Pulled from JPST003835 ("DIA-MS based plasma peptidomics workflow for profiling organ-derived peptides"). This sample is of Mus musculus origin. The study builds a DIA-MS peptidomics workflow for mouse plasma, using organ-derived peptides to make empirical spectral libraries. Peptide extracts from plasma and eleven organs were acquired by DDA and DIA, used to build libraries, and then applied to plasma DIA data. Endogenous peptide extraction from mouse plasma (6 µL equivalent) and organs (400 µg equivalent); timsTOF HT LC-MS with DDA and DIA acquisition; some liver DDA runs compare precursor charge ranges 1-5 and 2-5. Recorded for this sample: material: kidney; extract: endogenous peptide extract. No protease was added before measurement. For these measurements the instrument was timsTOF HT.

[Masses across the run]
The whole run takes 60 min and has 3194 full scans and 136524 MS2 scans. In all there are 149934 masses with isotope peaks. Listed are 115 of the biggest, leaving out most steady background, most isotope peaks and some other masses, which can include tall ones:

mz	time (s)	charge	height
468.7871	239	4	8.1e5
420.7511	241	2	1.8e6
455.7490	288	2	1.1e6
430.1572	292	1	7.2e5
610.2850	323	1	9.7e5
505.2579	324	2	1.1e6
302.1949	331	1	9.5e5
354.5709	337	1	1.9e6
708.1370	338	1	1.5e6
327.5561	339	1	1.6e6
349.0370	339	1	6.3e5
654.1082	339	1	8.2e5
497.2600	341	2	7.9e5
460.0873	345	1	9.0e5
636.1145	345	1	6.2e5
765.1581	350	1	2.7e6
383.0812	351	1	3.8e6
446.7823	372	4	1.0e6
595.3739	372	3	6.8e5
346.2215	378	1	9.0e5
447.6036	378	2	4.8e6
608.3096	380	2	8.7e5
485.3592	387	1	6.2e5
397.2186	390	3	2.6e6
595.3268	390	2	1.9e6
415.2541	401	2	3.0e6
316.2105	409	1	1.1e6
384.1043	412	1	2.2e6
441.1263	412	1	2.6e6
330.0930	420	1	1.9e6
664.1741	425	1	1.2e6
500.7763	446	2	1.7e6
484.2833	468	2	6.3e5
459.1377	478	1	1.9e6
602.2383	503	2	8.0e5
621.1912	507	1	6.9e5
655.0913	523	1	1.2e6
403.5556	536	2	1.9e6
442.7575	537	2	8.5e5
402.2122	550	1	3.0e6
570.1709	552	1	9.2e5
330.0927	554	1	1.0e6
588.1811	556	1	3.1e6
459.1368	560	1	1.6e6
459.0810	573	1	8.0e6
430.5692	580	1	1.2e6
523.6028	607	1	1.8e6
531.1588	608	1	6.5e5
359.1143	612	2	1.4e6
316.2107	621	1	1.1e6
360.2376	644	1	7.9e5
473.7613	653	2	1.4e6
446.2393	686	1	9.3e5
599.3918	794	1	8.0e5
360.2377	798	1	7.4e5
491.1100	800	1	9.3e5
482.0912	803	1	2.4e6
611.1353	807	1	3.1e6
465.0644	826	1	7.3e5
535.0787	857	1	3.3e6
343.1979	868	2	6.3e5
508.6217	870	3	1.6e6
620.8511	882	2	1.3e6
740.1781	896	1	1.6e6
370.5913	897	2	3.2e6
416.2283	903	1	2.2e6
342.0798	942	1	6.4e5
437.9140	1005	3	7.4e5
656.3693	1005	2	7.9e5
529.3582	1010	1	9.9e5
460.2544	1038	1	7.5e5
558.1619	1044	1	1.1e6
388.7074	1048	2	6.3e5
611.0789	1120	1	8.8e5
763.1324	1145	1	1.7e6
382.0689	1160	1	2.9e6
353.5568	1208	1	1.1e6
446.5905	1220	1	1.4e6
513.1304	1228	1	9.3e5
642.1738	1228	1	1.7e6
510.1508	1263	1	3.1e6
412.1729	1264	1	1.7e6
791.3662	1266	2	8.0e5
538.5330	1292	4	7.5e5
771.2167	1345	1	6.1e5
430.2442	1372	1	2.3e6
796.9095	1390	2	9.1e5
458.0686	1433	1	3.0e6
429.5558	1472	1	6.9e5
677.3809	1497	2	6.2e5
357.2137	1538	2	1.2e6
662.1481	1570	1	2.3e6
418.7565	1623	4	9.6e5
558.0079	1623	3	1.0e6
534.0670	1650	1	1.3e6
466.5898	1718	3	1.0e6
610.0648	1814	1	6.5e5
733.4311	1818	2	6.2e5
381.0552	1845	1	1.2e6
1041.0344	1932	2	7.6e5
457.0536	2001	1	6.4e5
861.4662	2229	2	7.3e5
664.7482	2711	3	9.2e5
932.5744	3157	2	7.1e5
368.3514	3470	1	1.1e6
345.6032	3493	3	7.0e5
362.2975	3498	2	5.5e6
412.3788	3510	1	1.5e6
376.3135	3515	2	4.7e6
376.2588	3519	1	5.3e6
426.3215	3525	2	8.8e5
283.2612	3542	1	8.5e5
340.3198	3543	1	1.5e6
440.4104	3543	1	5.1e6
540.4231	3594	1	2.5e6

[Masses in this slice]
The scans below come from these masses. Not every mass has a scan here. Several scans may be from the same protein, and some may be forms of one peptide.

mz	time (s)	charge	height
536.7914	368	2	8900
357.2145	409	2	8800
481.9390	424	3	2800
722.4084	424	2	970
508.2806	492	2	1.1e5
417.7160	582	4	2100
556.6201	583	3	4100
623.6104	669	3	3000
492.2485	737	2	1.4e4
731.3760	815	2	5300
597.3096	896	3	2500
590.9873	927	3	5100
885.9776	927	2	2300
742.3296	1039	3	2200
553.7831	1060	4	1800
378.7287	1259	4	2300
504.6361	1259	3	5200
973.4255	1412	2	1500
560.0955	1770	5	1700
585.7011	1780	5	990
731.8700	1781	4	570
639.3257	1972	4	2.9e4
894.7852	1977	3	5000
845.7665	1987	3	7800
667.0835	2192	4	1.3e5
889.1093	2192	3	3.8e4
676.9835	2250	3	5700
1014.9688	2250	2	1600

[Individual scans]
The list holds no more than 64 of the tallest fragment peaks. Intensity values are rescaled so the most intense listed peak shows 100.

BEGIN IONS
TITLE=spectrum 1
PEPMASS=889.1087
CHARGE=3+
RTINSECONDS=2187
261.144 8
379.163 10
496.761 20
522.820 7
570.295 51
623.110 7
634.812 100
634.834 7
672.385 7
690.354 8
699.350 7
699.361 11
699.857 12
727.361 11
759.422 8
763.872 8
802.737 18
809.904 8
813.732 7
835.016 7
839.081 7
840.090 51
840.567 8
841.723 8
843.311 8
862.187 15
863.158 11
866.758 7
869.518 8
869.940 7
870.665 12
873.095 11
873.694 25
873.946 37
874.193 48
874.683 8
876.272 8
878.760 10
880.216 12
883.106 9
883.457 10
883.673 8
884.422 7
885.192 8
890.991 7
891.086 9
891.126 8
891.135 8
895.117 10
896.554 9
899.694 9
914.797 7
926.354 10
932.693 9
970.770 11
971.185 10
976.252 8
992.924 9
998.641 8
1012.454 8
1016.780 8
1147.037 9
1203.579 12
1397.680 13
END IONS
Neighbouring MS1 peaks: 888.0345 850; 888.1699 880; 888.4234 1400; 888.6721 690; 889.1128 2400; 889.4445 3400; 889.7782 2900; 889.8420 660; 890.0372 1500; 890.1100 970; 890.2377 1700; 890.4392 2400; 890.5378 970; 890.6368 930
Putative peptide: (-17.03)-QRAKVAMSHFEPSEYIRYDLLE
Confidence in the match: uncertain, 60%
Close rivals: something else [uncertain, 40%]
From: Aconitate hydratase, mitochondrial (Aco2, Q99KI0), if the peptide is right
Fragment assignments:
y2	261.144
y11	1397.680
y11++	699.350
y12++	763.872
b9++	496.761
b10++	570.295
b11++	634.812
y11-H2O++	690.354
prec-H2O+++	883.106

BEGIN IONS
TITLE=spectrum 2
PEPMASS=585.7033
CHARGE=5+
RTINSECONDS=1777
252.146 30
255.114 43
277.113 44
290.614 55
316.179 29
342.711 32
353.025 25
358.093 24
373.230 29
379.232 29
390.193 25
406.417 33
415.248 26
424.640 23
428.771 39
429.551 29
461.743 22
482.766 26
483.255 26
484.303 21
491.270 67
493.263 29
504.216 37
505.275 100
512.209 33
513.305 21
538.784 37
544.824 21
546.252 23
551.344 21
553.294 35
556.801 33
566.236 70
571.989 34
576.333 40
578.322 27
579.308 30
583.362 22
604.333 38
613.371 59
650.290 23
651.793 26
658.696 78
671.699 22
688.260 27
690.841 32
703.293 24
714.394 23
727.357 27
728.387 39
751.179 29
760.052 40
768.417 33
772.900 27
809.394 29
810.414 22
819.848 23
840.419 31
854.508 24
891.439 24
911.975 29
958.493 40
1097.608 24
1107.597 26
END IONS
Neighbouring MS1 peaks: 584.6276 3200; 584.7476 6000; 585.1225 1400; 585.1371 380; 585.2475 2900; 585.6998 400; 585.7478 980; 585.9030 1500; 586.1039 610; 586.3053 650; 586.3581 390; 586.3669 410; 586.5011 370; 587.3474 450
Putative peptide: QRAKVAMSHFEPSEYIRYDLLEKN
Confidence in the match: probable, 90%
From: Aconitate hydratase, mitochondrial (Aco2, Q99KI0)
Fragment assignments:
y3	390.193
y4++	252.146
y11++	728.387
y15++	958.493
b4	484.303
b5	583.362
b9++	505.275
b7-NH3	768.417

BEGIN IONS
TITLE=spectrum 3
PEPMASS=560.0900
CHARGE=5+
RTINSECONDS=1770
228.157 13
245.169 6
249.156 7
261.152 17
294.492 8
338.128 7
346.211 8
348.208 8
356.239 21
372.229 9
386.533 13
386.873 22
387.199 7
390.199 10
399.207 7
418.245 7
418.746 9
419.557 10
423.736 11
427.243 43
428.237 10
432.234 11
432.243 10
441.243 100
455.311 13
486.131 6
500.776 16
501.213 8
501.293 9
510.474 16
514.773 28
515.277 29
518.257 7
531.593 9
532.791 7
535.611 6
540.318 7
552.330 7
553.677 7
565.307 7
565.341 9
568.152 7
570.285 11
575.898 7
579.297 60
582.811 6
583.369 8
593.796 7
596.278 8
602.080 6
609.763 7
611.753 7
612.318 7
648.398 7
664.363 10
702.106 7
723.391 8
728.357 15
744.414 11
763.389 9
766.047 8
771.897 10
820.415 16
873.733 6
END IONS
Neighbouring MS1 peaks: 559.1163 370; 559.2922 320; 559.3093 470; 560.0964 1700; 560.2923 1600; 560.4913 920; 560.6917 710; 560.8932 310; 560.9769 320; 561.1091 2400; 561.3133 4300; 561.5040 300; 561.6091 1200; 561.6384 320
Relative to scan 2, the neutral mass is about 128.07 Da lighter. Shared peaks include scan 2's y3. Shifted by that mass, divided by the ion's charge: that scan's b4 to 356.239 (b3 here), b9++ to 441.243 (b8++ here).
Putative peptide: RAKVAMSHFEPSEYIRYDLLEKN
Confidence in the match: probable, 90%
From: Aconitate hydratase, mitochondrial (Aco2, Q99KI0)
Fragment assignments:
y2	261.152
y3	390.199
y12++	771.897
y13++	820.415
b3	356.239
b4	455.311
b4++	228.157
b7	744.414
b8++	441.243
b8+++	294.492
b9++	514.773
b10++	579.297
b10+++	386.533
b8-H2O++	432.234
b10-H2O++	570.285
b9++ isotope	515.277

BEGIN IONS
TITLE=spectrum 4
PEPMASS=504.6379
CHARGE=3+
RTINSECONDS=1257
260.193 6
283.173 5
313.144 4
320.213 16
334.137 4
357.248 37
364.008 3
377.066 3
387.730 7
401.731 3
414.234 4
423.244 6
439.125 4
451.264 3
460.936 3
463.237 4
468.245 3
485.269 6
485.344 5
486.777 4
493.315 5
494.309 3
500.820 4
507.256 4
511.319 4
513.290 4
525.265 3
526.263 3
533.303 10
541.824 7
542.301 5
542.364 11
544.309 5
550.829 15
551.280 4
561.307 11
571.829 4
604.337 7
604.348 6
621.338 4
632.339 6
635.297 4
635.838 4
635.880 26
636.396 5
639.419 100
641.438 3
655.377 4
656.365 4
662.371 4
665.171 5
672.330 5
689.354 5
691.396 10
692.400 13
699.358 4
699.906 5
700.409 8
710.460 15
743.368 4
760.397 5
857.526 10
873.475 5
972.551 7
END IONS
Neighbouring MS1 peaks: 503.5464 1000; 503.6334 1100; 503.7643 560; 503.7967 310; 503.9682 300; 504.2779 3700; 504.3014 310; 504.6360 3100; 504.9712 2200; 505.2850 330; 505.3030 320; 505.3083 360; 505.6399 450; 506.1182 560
Putative peptide: IQGLKDFAPGKPLK
Confidence in the match: secure, 99%
From: Aconitate hydratase, mitochondrial (Aco2, Q99KI0)
Fragment assignments:
y2	260.193
y3	357.248
y4	485.344
y5	542.364
y6	639.419
y6++	320.213
y7	710.460
y8	857.526
y9	972.551
y9++	486.777
y10++	550.829
y12++	635.880
y13++	699.906
b6	655.377
b7++	401.731
b8	873.475
y10-H2O++	541.824
y13-NH3++	691.396
internal-DFA	334.137
internal-GLKD	414.234
internal-PGKPL	493.315
y13++ isotope	700.409

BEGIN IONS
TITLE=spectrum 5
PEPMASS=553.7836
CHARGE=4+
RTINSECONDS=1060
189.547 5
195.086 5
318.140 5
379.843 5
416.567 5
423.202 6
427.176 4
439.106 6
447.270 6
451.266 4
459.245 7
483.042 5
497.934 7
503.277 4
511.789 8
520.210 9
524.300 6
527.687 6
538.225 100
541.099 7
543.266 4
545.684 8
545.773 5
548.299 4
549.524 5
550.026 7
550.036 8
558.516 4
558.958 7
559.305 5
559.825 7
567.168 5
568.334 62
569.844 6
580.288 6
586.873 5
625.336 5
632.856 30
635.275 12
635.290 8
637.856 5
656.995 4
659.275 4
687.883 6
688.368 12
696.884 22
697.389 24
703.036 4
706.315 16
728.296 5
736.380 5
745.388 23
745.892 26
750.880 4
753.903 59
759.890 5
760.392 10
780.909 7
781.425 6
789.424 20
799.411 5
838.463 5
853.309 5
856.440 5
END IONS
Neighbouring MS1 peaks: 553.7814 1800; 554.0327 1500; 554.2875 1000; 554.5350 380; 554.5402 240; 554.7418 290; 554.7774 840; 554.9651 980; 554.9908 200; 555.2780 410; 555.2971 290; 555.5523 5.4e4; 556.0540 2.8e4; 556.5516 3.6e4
Putative peptide: GHLDDPANQEIERGKTYLR
Confidence in the match: secure, 99%
From: Aconitate hydratase, mitochondrial (Aco2, Q99KI0)
Fragment assignments:
y3	451.266
y7++	447.270
y8++	511.789
y9++	568.334
y10++	632.856
y11++	696.884
y12++	753.903
y13++	789.424
y14+++	558.958
b2	195.086
b4	423.202
b5	538.225
b6	635.275
b6++	318.140
b7	706.315
y8-NH3++	503.277
y9-NH3++	559.825
y11-H2O++	687.883
y11-NH3++	688.368
y12-NH3++	745.388
y13-NH3++	780.909
b5-H2O	520.210
prec-NH3++++	549.524
y11++ isotope	697.389
y12-NH3++ isotope	745.892

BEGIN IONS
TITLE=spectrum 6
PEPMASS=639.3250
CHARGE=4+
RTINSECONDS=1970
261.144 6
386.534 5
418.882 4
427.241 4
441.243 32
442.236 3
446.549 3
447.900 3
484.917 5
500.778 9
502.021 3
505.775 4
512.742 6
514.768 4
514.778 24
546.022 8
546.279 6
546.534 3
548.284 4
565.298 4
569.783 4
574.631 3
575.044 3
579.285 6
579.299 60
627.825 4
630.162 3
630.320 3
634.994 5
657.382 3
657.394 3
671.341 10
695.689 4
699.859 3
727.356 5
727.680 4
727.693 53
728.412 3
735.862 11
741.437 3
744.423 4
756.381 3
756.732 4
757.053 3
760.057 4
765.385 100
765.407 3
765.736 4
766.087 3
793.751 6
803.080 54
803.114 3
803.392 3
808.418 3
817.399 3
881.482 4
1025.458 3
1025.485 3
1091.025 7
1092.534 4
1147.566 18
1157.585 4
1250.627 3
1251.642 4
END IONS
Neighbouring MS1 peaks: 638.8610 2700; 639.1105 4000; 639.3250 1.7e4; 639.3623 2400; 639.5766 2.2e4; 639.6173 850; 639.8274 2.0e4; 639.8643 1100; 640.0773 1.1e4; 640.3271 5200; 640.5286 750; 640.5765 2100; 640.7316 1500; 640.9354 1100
Relative to scan 3, the neutral mass is about 242.14 Da lighter. Shared peaks include scan 3's b7, b8++, b9++, b10++ and b10+++.
Putative peptide: RAKVAMSHFEPSEYIRYDLLE
Confidence in the match: secure, 99%
From: Aconitate hydratase, mitochondrial (Aco2, Q99KI0)
Fragment assignments:
y2	261.144
y6	808.418
b6	657.382
b7	744.423
b8	881.482
b8++	441.243
b9++	514.778
b10	1157.585
b10++	579.299
b10+++	386.534
b11++	627.825
b11+++	418.882
b12++	671.341
b12+++	447.900
b13++	735.862
b14++	817.399
b16+++	634.994
b18++	1091.025
b18+++	727.693
b19++	1147.566
b19+++	765.385
b20+++	803.080
b9-H2O++	505.775
b13-NH3++	727.356
internal-IRYD	548.284

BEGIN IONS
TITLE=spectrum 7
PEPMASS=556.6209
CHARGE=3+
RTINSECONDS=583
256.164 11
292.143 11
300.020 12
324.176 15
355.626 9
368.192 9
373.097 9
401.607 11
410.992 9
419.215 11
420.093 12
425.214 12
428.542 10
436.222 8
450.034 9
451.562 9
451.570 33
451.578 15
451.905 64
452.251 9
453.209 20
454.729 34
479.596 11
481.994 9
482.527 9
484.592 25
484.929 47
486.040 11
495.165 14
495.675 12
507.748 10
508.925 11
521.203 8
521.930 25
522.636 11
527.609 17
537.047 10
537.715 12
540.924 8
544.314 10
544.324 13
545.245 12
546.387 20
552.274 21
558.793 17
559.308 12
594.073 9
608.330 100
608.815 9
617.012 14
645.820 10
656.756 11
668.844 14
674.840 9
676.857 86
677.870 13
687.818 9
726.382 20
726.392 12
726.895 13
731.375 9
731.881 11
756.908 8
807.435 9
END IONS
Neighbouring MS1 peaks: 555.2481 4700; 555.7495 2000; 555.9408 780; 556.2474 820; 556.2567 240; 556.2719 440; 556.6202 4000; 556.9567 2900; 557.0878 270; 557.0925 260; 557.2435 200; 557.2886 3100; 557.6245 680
Putative peptide: SEVHVERATDQLQR
Confidence in the match: secure, 99%
From: Syntaxin-12 (Stx12, Q9ER00)
Fragment assignments:
y4	544.324
y9++	558.793
y10++	608.330
y11++	676.857
y11+++	451.570
y12++	726.392
y13+++	527.609
b4	453.209
b5	552.274
b7++	419.215
b8++	454.729
b12-NH3++	674.840
a4	425.214
y12++ isotope	726.895

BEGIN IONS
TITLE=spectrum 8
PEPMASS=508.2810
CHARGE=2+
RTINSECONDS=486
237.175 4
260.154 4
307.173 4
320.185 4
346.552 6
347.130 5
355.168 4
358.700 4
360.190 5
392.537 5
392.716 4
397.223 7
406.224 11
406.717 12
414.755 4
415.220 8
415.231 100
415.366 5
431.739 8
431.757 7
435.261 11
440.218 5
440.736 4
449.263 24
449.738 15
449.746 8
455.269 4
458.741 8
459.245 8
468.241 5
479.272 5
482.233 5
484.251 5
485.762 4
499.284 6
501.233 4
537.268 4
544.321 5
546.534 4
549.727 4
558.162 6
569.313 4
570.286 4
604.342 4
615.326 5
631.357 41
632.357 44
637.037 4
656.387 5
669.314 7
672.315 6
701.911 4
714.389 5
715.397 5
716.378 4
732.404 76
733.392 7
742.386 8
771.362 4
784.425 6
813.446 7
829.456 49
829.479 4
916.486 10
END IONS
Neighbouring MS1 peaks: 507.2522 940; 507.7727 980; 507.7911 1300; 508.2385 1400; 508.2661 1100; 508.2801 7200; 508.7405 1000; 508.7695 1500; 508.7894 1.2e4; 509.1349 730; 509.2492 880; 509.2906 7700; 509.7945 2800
Putative peptide: VSPTSQRLQ
Confidence in the match: probable, 95%
From: Aconitate hydratase, mitochondrial (Aco2, Q99KI0)
Fragment assignments:
y4	544.321
y5	631.357
y6	732.404
y7	829.456
y7++	415.231
y8	916.486
y5-H2O++	307.173
y6-H2O	714.389
y7-H2O++	406.224
y7-NH3++	406.717
y8-H2O++	449.738

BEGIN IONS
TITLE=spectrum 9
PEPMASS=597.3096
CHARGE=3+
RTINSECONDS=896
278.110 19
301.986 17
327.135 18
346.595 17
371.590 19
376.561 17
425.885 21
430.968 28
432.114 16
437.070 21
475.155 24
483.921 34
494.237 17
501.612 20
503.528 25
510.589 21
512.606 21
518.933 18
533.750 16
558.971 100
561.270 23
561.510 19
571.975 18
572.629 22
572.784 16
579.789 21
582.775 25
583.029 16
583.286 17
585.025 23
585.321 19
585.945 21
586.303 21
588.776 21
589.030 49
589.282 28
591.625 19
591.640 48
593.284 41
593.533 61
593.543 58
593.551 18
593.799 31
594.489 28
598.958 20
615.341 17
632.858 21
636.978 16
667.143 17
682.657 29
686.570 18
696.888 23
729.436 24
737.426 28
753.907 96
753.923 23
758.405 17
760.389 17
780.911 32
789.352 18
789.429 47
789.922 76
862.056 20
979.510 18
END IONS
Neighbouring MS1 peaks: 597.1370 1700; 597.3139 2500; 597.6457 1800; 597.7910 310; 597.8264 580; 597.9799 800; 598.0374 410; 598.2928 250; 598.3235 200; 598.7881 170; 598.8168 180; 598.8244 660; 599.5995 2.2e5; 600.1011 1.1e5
Compared with scan 5, this peptide measures about 422.20 Da lighter. Shared peaks include scan 5's y10++, y11++, y12++, y13++ and y14+++.
Putative peptide: DPANQEIERGKTYLR
Confidence in the match: probable, 90%
From: Aconitate hydratase, mitochondrial (Aco2, Q99KI0)
Fragment assignments:
y10++	632.858
y11++	696.888
y12++	753.907
y13++	789.429
y14+++	558.971
y13-NH3++	780.911
prec-NH3+++	591.640

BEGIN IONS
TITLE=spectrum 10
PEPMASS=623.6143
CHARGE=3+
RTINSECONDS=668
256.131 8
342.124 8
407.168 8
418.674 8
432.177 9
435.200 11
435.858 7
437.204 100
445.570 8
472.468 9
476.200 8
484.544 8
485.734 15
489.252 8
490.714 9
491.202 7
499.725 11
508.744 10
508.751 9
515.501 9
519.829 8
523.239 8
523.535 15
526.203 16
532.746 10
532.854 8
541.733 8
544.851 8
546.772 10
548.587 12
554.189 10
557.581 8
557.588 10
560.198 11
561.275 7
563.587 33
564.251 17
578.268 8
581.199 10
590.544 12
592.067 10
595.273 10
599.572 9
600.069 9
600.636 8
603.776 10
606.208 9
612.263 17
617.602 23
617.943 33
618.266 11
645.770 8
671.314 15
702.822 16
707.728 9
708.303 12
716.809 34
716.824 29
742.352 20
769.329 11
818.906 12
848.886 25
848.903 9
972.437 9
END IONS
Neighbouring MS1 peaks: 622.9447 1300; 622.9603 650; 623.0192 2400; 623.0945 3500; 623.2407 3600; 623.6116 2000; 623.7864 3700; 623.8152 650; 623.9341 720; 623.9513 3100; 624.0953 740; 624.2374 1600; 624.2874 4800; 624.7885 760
Putative peptide: (+42.01)-MENHSKQTEAPHPGTY
Confidence in the match: probable, 90%
From: Phospholipid scramblase 1 (Plscr1, Q9JJ00)
Fragment assignments:
y4	437.204
y6	671.314
y7	742.352
y9	972.437
b6	769.329
b8++	499.725
b9++	564.251
b12++	716.824
b8-H2O++	490.714
b8-NH3++	491.202
b12-NH3++	708.303
prec-H2O+++	617.602
prec-NH3+++	617.943
internal-PGT	256.131
internal-EAPH	435.200

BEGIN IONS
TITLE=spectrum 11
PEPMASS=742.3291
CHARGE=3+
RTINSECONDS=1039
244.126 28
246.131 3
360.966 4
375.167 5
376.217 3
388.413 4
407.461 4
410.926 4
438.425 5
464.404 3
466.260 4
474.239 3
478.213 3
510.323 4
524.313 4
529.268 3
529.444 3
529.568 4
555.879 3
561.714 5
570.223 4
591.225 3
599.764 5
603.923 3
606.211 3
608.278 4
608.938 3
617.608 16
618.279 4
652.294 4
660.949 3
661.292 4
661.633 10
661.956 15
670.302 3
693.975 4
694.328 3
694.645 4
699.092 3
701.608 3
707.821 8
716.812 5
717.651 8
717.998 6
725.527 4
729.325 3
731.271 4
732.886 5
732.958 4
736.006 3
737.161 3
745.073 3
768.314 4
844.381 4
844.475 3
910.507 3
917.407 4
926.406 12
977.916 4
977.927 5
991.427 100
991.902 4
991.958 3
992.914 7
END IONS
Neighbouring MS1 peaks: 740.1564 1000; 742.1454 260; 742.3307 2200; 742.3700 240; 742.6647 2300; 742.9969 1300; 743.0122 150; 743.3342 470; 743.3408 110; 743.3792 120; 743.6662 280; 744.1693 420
Putative peptide: (+42.01)-MENHSKQTEAPHPGTYMPAG
Confidence in the match: favoured, 75%
Close rivals: something else [outside chance, 25%]
From: Phospholipid scramblase 1 (Plscr1, Q9JJ00), if the peptide is right
Fragment assignments:
y3	244.126
y4	375.167
b10++	599.764
b12++	716.812
b15++	844.381
b17++	991.427
b12-H2O++	707.821
b16-NH3++	917.407

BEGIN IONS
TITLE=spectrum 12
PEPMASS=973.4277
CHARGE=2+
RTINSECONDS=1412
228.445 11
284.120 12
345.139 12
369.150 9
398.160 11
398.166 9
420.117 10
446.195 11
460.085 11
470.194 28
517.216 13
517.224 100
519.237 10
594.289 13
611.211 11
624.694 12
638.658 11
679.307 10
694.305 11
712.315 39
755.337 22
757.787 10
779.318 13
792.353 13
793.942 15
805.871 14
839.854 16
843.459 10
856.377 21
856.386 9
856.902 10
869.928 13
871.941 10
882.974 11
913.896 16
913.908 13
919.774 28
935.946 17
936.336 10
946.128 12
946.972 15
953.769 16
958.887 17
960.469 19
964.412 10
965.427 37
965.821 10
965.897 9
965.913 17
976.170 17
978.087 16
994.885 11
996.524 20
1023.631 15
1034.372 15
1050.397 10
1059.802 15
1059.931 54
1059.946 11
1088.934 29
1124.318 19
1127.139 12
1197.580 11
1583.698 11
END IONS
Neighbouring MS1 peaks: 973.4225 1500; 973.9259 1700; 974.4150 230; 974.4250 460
Putative peptide: APDADELPRSDFDPGQDT
Confidence in the match: probable, 90%
From: Aconitate hydratase, mitochondrial (Aco2, Q99KI0)
Fragment assignments:
y5	517.224
y7	779.318
b3	284.120
b5	470.194
b7	712.315
b15	1583.698
b15++	792.353
b16++	856.386
b17++	913.896
y3-H2O	345.139
b7-H2O	694.305
b14-NH3++	755.337
prec-H2O++	964.412
internal-DPGQ	398.166

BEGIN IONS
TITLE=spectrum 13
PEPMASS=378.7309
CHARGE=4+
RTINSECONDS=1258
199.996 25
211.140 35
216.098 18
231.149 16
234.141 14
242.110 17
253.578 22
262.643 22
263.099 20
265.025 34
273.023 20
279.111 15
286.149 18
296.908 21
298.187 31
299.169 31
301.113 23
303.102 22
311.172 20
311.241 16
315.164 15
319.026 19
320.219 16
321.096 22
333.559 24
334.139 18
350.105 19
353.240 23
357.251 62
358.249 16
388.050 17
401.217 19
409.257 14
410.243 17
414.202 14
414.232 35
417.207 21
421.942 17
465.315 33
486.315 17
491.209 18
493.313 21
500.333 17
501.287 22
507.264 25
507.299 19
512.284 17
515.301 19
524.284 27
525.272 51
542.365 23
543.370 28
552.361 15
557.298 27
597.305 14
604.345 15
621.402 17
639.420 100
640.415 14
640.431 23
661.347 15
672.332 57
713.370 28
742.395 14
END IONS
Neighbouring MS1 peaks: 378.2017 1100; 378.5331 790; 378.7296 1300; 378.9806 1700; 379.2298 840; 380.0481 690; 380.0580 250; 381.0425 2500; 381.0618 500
Same neutral mass as scan 4, at another charge and at about the same time. The peaks in common include that scan's y3, y5, y6 and y6++.
Putative peptide: IQGLKDFAPGKPLK
Confidence in the match: probable, 90%
From: Aconitate hydratase, mitochondrial (Aco2, Q99KI0)
Fragment assignments:
y3	357.251
y5	542.365
y6	639.420
y6++	320.219
b3	299.169

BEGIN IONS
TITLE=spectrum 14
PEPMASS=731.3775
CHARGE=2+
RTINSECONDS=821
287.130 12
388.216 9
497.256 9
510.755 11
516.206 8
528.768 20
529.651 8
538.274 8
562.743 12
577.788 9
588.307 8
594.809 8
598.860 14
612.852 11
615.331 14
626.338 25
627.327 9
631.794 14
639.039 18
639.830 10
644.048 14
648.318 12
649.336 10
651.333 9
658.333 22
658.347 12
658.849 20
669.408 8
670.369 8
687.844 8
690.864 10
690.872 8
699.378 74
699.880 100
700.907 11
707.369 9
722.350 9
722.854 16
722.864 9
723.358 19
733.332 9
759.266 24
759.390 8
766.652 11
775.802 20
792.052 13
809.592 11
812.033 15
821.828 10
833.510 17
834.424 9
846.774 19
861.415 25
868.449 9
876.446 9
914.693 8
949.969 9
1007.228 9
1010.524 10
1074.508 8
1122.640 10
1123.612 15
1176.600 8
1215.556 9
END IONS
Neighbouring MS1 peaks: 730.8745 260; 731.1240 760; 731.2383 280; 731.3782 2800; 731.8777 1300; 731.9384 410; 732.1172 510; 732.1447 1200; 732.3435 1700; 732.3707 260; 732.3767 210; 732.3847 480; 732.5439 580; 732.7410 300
Putative peptide: AGSALNRM(+15.99)KELQQ
Confidence in the match: probable, 90%
From: Aconitate hydratase, mitochondrial (Aco2, Q99KI0)
Fragment assignments:
y3	388.216
y9++	588.307
b4	287.130
b7	670.369
b10	1074.508
b12++	658.347
b10-CH4SO	1010.524
b10-H2O++	528.768
b11-CH4SO	1123.612
b12-H2O++	649.336
prec-NH3++	722.864

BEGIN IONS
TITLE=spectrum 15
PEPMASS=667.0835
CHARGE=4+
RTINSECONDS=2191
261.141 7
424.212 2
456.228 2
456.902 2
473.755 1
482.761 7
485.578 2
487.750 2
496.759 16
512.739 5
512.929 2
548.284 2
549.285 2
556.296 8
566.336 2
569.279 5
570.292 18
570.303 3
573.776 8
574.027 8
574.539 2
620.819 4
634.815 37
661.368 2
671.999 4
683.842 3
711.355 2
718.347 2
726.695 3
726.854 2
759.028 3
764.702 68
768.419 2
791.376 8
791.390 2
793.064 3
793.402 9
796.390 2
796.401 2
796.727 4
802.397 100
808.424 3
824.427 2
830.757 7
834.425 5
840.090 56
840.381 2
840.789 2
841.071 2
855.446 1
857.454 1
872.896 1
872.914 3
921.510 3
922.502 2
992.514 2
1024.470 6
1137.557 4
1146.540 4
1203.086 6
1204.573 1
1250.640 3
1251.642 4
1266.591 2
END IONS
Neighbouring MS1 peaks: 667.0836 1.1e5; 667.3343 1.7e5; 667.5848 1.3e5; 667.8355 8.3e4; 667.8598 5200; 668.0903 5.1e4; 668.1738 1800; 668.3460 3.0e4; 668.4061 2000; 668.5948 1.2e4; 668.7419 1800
Relative to scan 6, the neutral mass is about 111.03 Da heavier. Recurring here: scan 6's y2 and y6. Moved by the same mass, divided by the ion's charge: that scan's b6 to 768.419 (b7 here), b7 to 855.446 (b8 here), b8 to 992.514 (b9 here), b8++ to 496.759 (b9++ here), b9++ to 570.292 (b10++ here).
Putative peptide: (-17.03)-QRAKVAMSHFEPSEYIRYDLLE
Confidence in the match: secure, 99%
From: Aconitate hydratase, mitochondrial (Aco2, Q99KI0)
Fragment assignments:
y2	261.141
y6	808.424
y7	921.510
b5	566.336
b7	768.419
b8	855.446
b9	992.514
b9++	496.759
b10++	570.292
b11++	634.815
b13++	726.854
b14++	791.376
b15++	872.914
b17+++	671.999
b19++	1146.540
b19+++	764.702
b20++	1203.086
b20+++	802.397
b21+++	840.090
y6-NH3	791.390
b9-H2O++	487.750
b13-NH3++	718.347
b19-H2O++	1137.557
b21-H2O++	1250.640
internal-IRYD	548.284

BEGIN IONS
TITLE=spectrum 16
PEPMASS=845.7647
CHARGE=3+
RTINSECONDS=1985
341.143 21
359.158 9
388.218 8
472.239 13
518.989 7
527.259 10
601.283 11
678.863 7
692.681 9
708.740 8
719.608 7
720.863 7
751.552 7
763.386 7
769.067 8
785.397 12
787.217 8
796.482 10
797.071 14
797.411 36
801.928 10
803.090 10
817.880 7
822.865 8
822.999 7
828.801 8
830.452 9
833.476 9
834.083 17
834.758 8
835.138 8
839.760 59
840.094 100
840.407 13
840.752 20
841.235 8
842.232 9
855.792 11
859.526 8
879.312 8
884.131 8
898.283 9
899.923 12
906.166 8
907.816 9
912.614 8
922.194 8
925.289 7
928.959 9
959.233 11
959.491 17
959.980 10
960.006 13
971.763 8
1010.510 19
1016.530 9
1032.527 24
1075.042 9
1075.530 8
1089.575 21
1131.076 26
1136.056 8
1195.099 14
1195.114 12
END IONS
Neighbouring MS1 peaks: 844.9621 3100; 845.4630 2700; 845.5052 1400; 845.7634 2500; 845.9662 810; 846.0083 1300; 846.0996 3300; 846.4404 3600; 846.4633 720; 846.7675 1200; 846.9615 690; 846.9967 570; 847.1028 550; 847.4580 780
Putative peptide: ETQIEWFRAGSALNRMKELQQ
Confidence in the match: probable, 90%
From: Aconitate hydratase, mitochondrial (Aco2, Q99KI0)
Fragment assignments:
y3	388.218
y17++	1032.527
y19+++	769.067
b3	359.158
b4	472.239
b5	601.283
b19++	1131.076
b20++	1195.114
y12-H2O++	678.863
y16-NH3++	959.491
b3-H2O	341.143
prec-H2O+++	839.760
prec-NH3+++	840.094

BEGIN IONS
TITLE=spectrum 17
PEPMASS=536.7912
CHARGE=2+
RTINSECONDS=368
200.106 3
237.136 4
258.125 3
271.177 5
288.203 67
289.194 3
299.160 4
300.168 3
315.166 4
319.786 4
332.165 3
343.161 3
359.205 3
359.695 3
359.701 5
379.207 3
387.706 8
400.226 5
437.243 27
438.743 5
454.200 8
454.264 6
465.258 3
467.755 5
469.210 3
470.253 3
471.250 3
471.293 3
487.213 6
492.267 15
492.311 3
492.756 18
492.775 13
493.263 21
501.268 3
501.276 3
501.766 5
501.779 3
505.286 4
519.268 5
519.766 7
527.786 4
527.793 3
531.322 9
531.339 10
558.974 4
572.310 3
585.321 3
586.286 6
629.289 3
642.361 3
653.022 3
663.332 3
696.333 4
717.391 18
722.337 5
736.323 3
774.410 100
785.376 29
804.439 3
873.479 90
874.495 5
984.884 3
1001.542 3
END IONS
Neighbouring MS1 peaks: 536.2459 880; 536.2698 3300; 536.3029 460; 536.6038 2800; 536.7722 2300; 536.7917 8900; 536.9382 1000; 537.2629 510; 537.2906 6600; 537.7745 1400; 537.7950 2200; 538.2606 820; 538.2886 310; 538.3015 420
Putative peptide: AQVGGEKDLR
Confidence in the match: secure, 99%
From: Aconitate hydratase, mitochondrial (Aco2, Q99KI0)
Fragment assignments:
y2	288.203
y4	531.322
y6	717.391
y6++	359.205
y7	774.410
y7++	387.706
y8	873.479
y8++	437.243
y9	1001.542
y9++	501.276
b2	200.106
b8	785.376
y5-H2O	642.361
y9-H2O++	492.267
y9-NH3++	492.756
a3	271.177
prec-H2O++	527.786
internal-GEK	315.166
internal-VGGE	343.161

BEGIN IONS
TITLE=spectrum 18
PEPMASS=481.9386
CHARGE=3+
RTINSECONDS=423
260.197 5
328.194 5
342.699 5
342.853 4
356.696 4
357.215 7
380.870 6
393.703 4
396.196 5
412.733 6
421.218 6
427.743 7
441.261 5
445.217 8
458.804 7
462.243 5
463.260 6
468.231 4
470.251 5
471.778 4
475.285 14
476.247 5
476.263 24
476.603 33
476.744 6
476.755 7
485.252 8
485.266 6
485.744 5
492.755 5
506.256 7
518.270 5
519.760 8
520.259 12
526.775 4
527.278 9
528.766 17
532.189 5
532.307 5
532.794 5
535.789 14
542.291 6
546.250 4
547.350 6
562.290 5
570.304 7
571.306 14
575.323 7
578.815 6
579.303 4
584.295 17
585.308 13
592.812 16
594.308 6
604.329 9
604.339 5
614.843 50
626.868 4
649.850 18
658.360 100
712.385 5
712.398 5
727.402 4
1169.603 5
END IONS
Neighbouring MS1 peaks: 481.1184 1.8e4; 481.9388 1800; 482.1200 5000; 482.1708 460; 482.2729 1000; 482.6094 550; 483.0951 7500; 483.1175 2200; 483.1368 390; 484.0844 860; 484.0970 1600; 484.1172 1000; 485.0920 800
Putative peptide: KSFARIHETNLK
Confidence in the match: secure, 99%
From: Aconitate hydratase, mitochondrial (Aco2, Q99KI0)
Fragment assignments:
y2	260.197
y4	475.285
y5	604.329
y7++	427.743
y10++	614.843
y11++	658.360
b8++	485.266
b9++	535.789
b10++	592.812
y3-NH3	357.215
y9-H2O++	532.307
y9-NH3++	532.794
y11-NH3++	649.850
b8-NH3++	476.755
b9-NH3++	527.278
b10-NH3++	584.295
prec-NH3+++	476.263
internal-SFAR	462.243

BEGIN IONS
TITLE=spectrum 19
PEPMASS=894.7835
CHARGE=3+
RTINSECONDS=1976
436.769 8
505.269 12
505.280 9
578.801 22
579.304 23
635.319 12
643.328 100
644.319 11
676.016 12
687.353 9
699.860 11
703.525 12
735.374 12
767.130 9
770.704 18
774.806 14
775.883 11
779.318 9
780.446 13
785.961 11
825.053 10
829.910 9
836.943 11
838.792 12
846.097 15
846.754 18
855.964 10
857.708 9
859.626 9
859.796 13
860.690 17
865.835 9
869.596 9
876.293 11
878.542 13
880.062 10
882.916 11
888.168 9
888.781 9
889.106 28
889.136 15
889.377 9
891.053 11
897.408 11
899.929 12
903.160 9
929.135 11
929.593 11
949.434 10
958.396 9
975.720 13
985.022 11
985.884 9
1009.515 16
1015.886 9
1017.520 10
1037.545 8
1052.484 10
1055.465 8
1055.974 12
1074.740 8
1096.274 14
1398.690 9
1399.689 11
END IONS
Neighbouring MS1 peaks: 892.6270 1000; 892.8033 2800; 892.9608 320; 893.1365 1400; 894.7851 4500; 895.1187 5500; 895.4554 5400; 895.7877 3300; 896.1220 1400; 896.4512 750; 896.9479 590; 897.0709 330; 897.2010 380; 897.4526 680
Against scan 15, this peptide measures about 17.02 Da heavier. Shifted by that mass, divided by the ion's charge: that scan's b9 to 1009.515, b9++ to 505.269, b10++ to 578.801, b11++ to 643.328, b13++ to 735.374.
Putative peptide: QRAKVAMSHFEPSEYIRYDLLE
Confidence in the match: uncertain, 60%
Close rivals: something else [uncertain, 40%]
From: Aconitate hydratase, mitochondrial (Aco2, Q99KI0), if the peptide is right
Fragment assignments:
y15++	949.434
b9	1009.515
b9++	505.269
b10++	578.801
b11++	643.328
b13++	735.374
y14-NH3++	897.408
prec-H2O+++	888.781
prec-NH3+++	889.106
b10++ isotope	579.304

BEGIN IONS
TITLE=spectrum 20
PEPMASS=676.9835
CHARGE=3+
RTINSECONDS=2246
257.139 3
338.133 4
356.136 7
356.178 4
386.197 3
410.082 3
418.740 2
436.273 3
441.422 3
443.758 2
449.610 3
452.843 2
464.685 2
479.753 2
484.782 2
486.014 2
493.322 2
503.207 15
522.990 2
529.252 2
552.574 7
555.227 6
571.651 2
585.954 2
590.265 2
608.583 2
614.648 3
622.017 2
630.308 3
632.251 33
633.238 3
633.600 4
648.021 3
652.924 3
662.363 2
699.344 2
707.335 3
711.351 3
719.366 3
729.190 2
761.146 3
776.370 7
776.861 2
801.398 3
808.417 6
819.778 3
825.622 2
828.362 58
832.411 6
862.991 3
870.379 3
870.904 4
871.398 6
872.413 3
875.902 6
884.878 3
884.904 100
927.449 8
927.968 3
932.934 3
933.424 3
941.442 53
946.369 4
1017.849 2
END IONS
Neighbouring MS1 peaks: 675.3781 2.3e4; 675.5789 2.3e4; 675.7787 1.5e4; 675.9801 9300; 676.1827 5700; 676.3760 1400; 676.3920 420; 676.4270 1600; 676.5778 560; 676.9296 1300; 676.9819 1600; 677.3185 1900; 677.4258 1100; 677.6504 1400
Compared with scan 6, the neutral mass is about 525.34 Da lighter. Recurring here: that scan's y6. Moved by the same mass, divided by the ion's charge: that scan's b8 to 356.136 (b3 here), b10 to 632.251 (b5 here), b18++ to 828.362 (b13++ here), b19++ to 884.904 (b14++ here).
Putative peptide: MSHFEPSEYIRYDLLE
Confidence in the match: probable, 90%
From: Aconitate hydratase, mitochondrial (Aco2, Q99KI0)
Fragment assignments:
y6	808.417
y11++	699.344
b3	356.136
b4	503.207
b5	632.251
b13++	828.362
b14++	884.904
b15++	941.442
b3-H2O	338.133
b14-H2O++	875.902
b15-NH3++	932.934

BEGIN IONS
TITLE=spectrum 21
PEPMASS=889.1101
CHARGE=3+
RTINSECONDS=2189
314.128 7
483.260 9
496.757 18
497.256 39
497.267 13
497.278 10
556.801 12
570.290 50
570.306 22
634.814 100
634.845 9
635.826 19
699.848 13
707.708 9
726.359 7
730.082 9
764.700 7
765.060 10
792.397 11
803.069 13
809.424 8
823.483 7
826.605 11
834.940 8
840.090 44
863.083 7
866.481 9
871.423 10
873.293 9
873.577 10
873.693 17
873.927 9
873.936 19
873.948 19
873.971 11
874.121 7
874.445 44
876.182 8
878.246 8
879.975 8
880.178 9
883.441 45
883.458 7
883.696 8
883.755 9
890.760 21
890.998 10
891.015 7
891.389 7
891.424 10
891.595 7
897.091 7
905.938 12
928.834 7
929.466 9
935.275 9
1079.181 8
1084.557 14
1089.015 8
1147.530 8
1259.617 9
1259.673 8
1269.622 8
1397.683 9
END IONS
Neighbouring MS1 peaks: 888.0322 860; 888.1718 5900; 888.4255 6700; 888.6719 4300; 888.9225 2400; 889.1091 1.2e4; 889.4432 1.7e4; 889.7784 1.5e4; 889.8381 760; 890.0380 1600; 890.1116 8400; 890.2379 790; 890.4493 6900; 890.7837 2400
The same neutral mass as scan 15, at another charge and at about the same time. Shared peaks include that scan's b9++, b10++ and b11++.
Putative peptide: (-17.03)-QRAKVAMSHFEPSEYIRYDLLE
Confidence in the match: probable, 90%
From: Aconitate hydratase, mitochondrial (Aco2, Q99KI0)
Fragment assignments:
y8	1084.557
y11	1397.683
y14++	905.938
b9++	496.757
b10++	570.290
b11++	634.814
b16++	929.466
b18++	1089.015
b21++	1259.617
prec-NH3+++	883.441

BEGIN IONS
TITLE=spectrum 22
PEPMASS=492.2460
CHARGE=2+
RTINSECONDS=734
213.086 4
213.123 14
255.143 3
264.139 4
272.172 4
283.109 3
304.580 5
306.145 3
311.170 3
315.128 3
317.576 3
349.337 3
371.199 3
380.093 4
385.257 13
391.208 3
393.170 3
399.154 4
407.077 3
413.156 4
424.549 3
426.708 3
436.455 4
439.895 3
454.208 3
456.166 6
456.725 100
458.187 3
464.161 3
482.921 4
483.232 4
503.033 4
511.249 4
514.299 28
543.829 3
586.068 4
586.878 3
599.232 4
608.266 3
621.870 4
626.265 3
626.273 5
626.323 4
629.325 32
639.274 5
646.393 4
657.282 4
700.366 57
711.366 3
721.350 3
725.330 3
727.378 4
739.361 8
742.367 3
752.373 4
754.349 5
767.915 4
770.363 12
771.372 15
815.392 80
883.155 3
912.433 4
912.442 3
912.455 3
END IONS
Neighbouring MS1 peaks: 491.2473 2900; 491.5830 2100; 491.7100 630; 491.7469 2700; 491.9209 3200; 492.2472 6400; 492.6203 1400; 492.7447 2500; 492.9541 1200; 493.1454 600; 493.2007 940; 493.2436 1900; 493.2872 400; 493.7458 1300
Putative peptide: APDADELPR
Confidence in the match: secure, 99%
From: Aconitate hydratase, mitochondrial (Aco2, Q99KI0)
Fragment assignments:
y2	272.172
y3	385.257
y4	514.299
y5	629.325
y6	700.366
y7	815.392
y8	912.442
y8++	456.725
b6	599.232
y2-NH3	255.143
internal-PD	213.086
internal-PDAD	399.154

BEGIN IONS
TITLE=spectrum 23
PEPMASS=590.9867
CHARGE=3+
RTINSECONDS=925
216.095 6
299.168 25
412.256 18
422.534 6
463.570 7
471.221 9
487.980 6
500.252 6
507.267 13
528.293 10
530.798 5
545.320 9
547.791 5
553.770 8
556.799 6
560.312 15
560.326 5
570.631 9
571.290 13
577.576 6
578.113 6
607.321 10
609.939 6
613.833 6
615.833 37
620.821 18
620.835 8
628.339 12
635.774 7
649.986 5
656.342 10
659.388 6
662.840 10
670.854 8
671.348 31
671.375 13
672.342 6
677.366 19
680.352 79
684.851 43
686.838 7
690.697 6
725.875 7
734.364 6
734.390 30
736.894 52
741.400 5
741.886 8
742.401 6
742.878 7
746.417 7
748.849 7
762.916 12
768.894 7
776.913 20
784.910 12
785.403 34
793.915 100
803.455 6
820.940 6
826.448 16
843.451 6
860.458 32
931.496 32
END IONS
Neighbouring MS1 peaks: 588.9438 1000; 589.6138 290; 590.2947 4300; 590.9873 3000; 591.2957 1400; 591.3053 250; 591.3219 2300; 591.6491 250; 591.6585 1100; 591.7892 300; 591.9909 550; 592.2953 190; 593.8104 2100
Putative peptide: AINIENGKANSVRNAVT
Confidence in the match: secure, 99%
From: Aconitate hydratase, mitochondrial (Aco2, Q99KI0)
Fragment assignments:
y5	560.312
y6	659.388
y7	746.417
y8	860.458
y9	931.496
y12++	615.833
y13++	680.352
y14++	736.894
y15++	793.915
b3	299.168
b4	412.256
b14++	741.400
b15++	776.913
b16++	826.448
y12-NH3++	607.321
y13-H2O++	671.348
y15-H2O++	784.910
y15-NH3++	785.403
internal-NIEN	471.221

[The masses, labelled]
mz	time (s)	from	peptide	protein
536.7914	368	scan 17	AQVGGEKDLR	Aco2
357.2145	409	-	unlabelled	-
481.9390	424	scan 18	KSFARIHETNLK	Aco2
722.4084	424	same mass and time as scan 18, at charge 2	KSFARIHETNLK	Aco2
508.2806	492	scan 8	VSPTSQRLQ	Aco2
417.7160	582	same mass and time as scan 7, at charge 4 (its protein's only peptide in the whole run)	SEVHVERATDQLQR	Stx12 (rests on one peptide)
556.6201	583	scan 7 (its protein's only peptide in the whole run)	SEVHVERATDQLQR	Stx12 (rests on one peptide)
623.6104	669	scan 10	(+42.01)-MENHSKQTEAPHPGTY	Plscr1
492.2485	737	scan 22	APDADELPR	Aco2
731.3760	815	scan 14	AGSALNRM(+15.99)KELQQ	Aco2
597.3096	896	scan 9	DPANQEIERGKTYLR	Aco2
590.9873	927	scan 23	AINIENGKANSVRNAVT	Aco2
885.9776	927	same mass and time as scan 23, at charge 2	AINIENGKANSVRNAVT	Aco2
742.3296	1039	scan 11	(+42.01)-MENHSKQTEAPHPGTYMPAG (uncertain)	Plscr1, if the peptide is right
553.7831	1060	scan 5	GHLDDPANQEIERGKTYLR	Aco2
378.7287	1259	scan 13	IQGLKDFAPGKPLK	Aco2
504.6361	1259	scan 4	IQGLKDFAPGKPLK	Aco2
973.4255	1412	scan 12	APDADELPRSDFDPGQDT	Aco2
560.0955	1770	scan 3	RAKVAMSHFEPSEYIRYDLLEKN	Aco2
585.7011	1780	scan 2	QRAKVAMSHFEPSEYIRYDLLEKN	Aco2
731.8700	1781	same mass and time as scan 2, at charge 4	QRAKVAMSHFEPSEYIRYDLLEKN	Aco2
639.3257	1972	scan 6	RAKVAMSHFEPSEYIRYDLLE	Aco2
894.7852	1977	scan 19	QRAKVAMSHFEPSEYIRYDLLE (uncertain)	Aco2, if the peptide is right
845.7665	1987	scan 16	ETQIEWFRAGSALNRMKELQQ	Aco2
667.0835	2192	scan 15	(-17.03)-QRAKVAMSHFEPSEYIRYDLLE	Aco2
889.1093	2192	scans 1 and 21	(-17.03)-QRAKVAMSHFEPSEYIRYDLLE	Aco2
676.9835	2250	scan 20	MSHFEPSEYIRYDLLE	Aco2
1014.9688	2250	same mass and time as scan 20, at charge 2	MSHFEPSEYIRYDLLE	Aco2

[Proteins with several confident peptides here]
- Scans 2, 3, 4, 5, 6, 8, 9, 12, 13, 14, 15, 16, 17, 18, 20, 21, 22 and 23: 16 peptides of Aconitate hydratase, mitochondrial (Aco2, Q99KI0). These scans cover residues 28-51, 72-90, 132-141, 526-543, 558-566, 621-637, 689-700, 726-739 and 760-780 of its 780 residues. Scans 1 and 19 may belong here too.